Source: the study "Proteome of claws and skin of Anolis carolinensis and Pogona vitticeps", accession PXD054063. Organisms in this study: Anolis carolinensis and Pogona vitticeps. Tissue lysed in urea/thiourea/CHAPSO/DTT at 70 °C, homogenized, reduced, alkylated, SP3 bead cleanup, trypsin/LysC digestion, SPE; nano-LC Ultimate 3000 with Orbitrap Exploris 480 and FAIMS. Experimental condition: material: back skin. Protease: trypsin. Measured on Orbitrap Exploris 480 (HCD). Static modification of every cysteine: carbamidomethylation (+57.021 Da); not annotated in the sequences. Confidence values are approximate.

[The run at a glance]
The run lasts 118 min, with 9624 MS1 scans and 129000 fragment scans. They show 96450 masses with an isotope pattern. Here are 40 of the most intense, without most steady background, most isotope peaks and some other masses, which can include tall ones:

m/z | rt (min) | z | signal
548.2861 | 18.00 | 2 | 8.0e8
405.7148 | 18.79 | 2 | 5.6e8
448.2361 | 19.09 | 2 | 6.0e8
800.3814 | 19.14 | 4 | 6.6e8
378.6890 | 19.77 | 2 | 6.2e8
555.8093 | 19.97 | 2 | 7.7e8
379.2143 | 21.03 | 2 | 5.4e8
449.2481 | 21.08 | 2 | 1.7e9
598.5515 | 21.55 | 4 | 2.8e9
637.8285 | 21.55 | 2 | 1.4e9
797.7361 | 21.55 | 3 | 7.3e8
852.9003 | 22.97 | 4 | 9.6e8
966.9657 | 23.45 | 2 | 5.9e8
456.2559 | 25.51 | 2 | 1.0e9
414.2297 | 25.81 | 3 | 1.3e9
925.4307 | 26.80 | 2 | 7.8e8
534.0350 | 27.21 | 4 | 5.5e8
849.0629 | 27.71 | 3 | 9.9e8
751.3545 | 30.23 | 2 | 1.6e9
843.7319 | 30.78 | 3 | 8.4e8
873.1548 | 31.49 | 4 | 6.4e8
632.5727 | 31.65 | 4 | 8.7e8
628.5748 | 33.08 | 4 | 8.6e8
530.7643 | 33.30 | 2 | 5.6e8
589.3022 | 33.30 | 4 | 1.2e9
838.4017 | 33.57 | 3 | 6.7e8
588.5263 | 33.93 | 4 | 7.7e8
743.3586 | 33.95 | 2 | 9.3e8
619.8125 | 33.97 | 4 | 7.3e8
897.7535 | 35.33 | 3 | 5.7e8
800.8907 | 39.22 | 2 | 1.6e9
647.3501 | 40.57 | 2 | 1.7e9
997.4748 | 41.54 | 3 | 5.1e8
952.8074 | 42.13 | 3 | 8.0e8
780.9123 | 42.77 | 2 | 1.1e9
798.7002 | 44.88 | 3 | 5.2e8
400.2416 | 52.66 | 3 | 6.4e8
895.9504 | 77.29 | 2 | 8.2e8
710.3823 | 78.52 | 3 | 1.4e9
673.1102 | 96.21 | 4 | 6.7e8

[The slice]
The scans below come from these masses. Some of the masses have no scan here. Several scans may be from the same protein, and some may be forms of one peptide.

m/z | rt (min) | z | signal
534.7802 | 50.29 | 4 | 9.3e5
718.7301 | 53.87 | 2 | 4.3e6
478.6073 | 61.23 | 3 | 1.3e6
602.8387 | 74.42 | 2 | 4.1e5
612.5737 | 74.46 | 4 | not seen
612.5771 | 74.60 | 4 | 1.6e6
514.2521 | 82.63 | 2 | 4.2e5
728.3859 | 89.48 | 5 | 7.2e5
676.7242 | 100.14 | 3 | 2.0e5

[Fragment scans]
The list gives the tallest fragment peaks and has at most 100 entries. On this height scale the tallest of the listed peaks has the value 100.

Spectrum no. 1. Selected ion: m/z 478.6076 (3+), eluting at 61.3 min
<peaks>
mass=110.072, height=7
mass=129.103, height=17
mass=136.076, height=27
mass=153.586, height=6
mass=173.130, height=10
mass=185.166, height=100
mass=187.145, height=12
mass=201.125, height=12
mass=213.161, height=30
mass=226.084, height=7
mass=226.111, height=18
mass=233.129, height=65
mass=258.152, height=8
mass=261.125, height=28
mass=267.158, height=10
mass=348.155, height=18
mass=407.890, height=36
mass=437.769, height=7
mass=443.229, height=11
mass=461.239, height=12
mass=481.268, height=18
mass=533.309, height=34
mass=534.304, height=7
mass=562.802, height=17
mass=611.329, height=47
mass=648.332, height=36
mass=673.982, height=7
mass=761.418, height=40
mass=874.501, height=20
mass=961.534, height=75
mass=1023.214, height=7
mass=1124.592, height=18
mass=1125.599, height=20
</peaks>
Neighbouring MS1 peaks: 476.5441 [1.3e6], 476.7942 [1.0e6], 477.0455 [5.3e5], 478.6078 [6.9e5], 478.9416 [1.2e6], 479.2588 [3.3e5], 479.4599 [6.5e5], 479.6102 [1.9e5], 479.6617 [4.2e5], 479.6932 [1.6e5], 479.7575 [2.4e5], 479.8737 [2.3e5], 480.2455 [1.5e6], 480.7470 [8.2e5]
Suggested sequence: LVPYSLLDERTK
Match confidence: very strong
Ion assignments:
y1-H2O	129.103
Y immonium	136.076
int SL-CO	173.130
a2	185.166
int SL	201.125
b2	213.161
int PY-CO	233.129
y4-H2O(2+)	258.152
int PY	261.125
y4(2+)	267.158
int PYS	348.155
y10(3+)	407.890
int PYSL	461.239
y8(2+)	481.268
y4	533.309
y9(2+)	562.802
y10(2+)	611.329
y5	648.332
y6	761.418
y7	874.501
y8	961.534
y9	1124.592
y9 iso1	1125.599

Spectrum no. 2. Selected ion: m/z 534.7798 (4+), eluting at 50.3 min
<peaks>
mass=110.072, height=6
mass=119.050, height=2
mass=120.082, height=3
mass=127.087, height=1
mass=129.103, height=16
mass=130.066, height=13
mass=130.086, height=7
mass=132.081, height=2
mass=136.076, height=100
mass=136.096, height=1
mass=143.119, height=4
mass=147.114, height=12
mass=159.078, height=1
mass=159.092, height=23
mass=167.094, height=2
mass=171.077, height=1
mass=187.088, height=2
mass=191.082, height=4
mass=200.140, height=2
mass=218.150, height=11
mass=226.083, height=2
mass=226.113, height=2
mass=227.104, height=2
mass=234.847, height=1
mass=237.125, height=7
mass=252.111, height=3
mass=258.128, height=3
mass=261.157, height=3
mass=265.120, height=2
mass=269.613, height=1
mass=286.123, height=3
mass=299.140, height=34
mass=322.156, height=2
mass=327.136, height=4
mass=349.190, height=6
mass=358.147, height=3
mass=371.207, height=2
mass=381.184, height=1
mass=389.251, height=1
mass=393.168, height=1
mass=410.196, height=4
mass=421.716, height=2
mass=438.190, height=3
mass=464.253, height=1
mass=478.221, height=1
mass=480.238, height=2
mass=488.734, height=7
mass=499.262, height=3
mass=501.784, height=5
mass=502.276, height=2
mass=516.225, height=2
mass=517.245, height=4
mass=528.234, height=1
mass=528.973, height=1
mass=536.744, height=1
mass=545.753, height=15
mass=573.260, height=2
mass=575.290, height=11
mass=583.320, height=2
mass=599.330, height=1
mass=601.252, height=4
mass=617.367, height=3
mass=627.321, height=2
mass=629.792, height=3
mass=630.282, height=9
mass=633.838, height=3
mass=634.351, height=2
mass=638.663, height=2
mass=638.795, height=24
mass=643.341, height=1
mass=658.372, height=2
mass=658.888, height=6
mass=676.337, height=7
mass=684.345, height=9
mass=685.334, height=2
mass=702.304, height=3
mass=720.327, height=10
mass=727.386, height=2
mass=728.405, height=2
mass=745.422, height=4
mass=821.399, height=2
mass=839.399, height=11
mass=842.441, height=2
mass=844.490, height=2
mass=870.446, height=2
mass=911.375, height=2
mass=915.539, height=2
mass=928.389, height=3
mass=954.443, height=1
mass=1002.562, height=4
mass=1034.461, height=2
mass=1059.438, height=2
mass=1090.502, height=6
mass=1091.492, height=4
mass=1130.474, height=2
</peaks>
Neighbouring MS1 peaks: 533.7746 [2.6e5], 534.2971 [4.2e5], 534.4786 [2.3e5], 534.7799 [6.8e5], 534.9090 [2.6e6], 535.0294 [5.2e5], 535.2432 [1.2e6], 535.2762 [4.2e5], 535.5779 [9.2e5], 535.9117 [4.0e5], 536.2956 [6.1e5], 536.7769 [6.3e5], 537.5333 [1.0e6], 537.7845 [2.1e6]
Suggested sequence: DRVQQGWTYSAVQDIKNK
Match confidence: very strong
Ion assignments:
y1-H2O	129.103
y1-NH3	130.086
Y immonium	136.076
y1	147.114
W immonium	159.092
y2	261.157
b3	371.207
y3	389.251
b4	499.262
y9(2+)	501.784
y10(2+)	583.320
a5	599.330
y5	617.367
b5	627.321
y11(2+)	633.838
b6	684.345
y6-NH3	728.405
y6	745.422
y7	844.490
y8	915.539
b8-NH3	954.443
y9	1002.562

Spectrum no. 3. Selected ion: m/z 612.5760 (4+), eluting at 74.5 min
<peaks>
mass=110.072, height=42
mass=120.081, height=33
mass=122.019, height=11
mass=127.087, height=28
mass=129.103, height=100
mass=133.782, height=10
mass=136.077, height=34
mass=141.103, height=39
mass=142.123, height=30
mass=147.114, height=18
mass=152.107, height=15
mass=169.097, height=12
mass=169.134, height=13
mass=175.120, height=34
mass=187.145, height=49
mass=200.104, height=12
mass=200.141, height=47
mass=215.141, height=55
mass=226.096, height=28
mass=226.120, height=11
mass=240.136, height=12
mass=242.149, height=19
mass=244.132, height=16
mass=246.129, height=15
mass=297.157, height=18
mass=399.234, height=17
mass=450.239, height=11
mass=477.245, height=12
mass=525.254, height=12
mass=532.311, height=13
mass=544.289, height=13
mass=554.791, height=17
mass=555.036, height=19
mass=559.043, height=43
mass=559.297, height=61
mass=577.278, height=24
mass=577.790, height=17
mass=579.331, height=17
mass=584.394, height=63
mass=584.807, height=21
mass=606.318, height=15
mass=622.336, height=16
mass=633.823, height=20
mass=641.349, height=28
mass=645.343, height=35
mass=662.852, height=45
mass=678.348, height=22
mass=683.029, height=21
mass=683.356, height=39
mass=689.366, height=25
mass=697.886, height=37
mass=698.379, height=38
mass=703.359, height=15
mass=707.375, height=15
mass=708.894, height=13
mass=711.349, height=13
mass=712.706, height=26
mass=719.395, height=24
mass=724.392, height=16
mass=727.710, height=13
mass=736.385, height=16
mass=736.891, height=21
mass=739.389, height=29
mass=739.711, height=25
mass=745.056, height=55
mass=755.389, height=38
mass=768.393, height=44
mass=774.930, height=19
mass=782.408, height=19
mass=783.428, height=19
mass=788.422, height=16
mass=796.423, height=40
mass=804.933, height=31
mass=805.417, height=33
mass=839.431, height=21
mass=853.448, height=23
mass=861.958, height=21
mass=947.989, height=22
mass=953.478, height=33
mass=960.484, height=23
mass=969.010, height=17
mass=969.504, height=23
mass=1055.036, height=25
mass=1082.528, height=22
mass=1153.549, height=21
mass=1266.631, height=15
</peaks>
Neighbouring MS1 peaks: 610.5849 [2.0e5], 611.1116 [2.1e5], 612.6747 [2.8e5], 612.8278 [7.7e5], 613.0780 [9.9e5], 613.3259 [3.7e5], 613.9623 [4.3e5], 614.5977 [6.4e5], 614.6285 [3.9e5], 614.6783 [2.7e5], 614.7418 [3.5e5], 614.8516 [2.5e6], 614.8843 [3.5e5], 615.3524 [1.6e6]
Suggested sequence: LTPAQNTLVDKLAENGHNVWAR
Match confidence: very strong
Ion assignments:
H immonium	110.072
y1	175.120
a2	187.145
b2	215.141
int PAQ	297.157
y8(2+)	477.245
y20(4+)	559.043
y20(4+) iso1	559.297
y10(2+)	577.278
y11(2+)	633.823
y5	645.343
y12-NH3(2+)	689.366
y19(3+)	712.706
b14-NH3(2+)	739.389
y20(3+)	745.056
y13(2+)	755.389
y6	782.408
b15-NH3(2+)	796.423
b15(2+)	804.933
y7	839.431
y8	953.478
y17-NH3(2+)	960.484
y17(2+)	969.010
y17(2+) iso1	969.504
y9	1082.528
y10	1153.549
y11	1266.631

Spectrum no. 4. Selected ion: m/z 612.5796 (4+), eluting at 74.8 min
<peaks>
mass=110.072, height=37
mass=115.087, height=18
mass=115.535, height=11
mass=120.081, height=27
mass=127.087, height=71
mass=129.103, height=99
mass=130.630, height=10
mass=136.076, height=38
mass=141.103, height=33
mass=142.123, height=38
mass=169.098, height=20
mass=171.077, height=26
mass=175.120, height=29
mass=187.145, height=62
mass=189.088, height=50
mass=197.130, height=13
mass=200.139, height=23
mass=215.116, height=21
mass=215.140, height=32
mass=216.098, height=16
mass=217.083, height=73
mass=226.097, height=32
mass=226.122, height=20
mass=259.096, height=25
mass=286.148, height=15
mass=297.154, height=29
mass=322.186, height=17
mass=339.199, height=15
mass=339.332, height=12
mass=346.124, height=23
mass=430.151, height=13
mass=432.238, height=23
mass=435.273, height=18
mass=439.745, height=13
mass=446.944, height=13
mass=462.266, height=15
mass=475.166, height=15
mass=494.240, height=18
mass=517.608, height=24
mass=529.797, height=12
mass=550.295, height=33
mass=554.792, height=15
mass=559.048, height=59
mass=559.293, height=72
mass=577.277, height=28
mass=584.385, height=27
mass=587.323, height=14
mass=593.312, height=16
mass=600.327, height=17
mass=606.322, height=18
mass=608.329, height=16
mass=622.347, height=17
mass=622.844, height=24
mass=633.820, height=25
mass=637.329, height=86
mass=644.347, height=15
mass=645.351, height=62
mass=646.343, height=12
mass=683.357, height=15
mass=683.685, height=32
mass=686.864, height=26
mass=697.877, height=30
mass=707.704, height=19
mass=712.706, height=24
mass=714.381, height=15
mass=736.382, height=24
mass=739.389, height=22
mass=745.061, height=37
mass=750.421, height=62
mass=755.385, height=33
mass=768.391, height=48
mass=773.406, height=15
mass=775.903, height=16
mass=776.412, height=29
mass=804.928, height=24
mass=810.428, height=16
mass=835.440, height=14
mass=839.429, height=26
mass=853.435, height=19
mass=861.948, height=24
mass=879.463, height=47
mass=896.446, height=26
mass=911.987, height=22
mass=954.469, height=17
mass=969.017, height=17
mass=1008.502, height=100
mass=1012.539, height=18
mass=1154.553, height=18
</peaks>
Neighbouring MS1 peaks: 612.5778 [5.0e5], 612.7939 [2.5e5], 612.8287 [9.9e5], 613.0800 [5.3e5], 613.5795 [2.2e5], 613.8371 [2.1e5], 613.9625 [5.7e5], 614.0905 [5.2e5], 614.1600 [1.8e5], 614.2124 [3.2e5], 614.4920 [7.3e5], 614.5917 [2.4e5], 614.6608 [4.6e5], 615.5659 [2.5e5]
The same precursor as scan 3 and at about the same time. Shared peaks include scan 3's y7, y10(2+), y11(2+), y13(2+), y17(2+), y19(3+), y20(3+) and y20(4+).
Suggested sequence: LTPAQNTLVDKLAENGHNVWAR
Match confidence: very strong
Ion assignments:
H immonium	110.072
y1	175.120
a2	187.145
b2-H2O	197.130
b2	215.140
y3	432.238
y20(4+)	559.048
y10(2+)	577.277
y16(3+)	608.329
y11(2+)	633.820
y5	645.351
y17(3+)	646.343
y12(2+)	697.877
y19(3+)	712.706
y20(3+)	745.061
y13(2+)	755.385
b15(2+)	804.928
y7	839.429
y16(2+)	911.987
y17(2+)	969.017

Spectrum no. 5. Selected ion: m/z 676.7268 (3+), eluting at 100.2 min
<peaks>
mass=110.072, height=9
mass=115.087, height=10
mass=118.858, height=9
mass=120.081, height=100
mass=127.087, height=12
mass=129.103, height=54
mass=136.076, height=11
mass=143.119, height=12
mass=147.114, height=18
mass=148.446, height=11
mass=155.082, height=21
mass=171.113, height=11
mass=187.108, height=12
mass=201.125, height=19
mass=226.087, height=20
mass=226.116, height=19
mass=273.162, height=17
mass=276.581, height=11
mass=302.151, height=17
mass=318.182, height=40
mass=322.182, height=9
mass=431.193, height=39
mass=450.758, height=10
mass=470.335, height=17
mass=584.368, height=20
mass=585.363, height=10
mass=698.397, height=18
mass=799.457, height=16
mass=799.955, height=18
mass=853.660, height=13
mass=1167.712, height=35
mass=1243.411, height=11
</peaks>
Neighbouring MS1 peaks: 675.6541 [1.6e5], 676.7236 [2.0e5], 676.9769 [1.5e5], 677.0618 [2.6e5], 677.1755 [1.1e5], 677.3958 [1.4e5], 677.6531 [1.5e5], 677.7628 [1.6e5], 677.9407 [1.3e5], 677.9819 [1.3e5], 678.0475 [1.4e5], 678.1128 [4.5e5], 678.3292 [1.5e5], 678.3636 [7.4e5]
Suggested sequence: GLFLPGFEPPLFKDPLLK
Match confidence: strong
Ion assignments:
F immonium	120.081
int PG-CO	127.087
y1-H2O	129.103
a2	143.119
y1	147.114
int PG	155.082
b2	171.113
int PGF	302.151
b3	318.182
int PGFE	431.193
y4	470.335
y10(2+)	584.368
y5	585.363
y14(2+)	799.457
y14(2+) iso1	799.955
y10	1167.712

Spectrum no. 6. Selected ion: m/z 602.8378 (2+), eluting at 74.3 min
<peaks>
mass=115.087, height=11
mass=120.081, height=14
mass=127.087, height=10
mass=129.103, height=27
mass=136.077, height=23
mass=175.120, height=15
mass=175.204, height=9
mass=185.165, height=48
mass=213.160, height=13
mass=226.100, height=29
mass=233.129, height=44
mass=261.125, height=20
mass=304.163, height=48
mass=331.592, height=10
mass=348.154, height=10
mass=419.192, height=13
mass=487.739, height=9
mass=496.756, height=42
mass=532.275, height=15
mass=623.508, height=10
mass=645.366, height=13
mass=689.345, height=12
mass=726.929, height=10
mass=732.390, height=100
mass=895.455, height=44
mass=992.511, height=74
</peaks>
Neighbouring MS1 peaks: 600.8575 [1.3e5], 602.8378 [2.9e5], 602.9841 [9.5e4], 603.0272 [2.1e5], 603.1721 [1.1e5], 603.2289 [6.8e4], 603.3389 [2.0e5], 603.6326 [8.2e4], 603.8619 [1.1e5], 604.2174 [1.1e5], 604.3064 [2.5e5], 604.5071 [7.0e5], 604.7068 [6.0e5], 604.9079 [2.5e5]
Relative to scan 1, the neutral mass is about 229.14 Da lighter. Recurring here: scan 1's b2. Moved by the same mass: that scan's y4 to 304.163 (y2 here), y5 to 419.192 (y3 here), y6 to 532.275 (y4 here), y7 to 645.366 (y5 here), y8 to 732.390 (y6 here).
Suggested sequence: LVPYSLLDER
Match confidence: very strong
Ion assignments:
Y immonium	136.077
y1	175.120
a2	185.165
b2	213.160
int PY-CO	233.129
int PY	261.125
y2	304.163
int PYS	348.154
y3	419.192
y8(2+)	496.756
y4	532.275
y5	645.366
y6	732.390
y7	895.455
y8	992.511

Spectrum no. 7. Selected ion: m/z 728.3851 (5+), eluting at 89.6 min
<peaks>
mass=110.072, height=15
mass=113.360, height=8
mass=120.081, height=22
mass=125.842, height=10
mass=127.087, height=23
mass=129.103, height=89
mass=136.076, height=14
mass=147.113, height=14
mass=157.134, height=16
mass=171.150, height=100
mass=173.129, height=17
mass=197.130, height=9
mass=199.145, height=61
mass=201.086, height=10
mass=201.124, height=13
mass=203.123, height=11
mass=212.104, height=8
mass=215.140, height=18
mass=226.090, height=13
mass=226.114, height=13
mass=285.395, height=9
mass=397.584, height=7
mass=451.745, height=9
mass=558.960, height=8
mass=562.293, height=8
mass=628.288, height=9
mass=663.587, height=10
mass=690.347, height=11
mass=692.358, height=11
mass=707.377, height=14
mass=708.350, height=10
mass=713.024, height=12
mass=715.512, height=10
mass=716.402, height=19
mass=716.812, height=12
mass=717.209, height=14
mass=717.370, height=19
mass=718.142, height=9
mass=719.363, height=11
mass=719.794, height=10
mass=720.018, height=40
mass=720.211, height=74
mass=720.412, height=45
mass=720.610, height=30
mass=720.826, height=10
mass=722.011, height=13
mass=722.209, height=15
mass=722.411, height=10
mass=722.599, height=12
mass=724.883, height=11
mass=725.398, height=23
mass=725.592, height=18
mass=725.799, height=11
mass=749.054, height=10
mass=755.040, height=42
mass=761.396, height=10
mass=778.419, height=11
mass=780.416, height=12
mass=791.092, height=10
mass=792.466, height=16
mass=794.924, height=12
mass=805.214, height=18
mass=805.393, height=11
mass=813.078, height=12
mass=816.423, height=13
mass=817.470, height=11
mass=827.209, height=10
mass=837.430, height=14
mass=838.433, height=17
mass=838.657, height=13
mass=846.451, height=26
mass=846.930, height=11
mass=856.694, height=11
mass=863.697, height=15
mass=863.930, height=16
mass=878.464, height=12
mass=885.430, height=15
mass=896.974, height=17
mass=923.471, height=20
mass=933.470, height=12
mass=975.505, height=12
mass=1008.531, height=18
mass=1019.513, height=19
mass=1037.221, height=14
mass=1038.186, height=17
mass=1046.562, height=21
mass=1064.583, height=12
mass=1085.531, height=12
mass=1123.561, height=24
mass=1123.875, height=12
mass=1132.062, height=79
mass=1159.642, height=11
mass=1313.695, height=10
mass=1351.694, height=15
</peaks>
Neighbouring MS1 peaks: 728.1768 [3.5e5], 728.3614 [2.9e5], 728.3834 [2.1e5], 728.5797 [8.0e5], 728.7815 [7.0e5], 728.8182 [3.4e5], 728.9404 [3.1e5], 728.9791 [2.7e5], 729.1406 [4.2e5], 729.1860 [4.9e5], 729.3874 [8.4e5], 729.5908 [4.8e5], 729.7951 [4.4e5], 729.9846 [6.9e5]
Suggested sequence: VVAGTTPLTHALTIPEDEVKDVDLDSEFEQLKK
Match confidence: strong
Ion assignments:
H immonium	110.072
F immonium	120.081
y1-H2O	129.103
y1	147.113
a2	171.150
b2	199.145
y9(2+)	562.293
y12-NH3(2+)	717.370
y19(3+)	755.040
y6	792.466
y14-H2O(2+)	838.433
y15(2+)	896.974
b18(2+)	923.471
y24(3+)	933.470
y8	1008.531
y27(3+)	1037.221
y9	1123.561
y19(2+)	1132.062
y11	1351.694

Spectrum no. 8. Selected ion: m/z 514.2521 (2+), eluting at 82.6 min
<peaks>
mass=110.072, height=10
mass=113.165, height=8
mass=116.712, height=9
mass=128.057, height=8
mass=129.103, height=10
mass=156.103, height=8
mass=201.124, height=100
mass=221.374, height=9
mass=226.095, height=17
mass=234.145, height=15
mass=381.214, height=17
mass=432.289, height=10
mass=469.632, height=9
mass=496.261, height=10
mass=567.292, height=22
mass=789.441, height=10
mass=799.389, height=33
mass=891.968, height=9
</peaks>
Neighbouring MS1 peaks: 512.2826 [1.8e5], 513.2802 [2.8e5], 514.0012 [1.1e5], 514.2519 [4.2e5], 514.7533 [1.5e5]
Suggested sequence: DITMWFSK
Match confidence: very strong
Ion assignments:
y1-H2O	129.103
a2	201.124
y2	234.145
y3	381.214
y4	567.292
y6	799.389

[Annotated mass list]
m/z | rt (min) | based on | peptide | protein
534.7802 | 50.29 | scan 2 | DRVQQGWTYSAVQDIKNK | RYR1
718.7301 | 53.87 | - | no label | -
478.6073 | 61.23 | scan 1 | LVPYSLLDERTK | RYR1
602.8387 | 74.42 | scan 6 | LVPYSLLDER | RYR1
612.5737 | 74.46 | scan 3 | LTPAQNTLVDKLAENGHNVWAR | RYR1
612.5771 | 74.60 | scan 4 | LTPAQNTLVDKLAENGHNVWAR | RYR1
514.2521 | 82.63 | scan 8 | DITMWFSK | RYR1
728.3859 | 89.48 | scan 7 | VVAGTTPLTHALTIPEDEVKDVDLDSEFEQLKK | RYR1
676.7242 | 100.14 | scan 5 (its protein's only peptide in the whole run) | GLFLPGFEPPLFKDPLLK | HPD (rests on one peptide)

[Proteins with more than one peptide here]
- Scans 1, 2, 3, 4, 6, 7 and 8: 6 peptides of Ryanodine receptor 1 (RYR1, A0ABM5ESL8). These scans cover residues 983-1022, 1027-1038, 1240-1247 and 1310-1342 of its 5064 residues.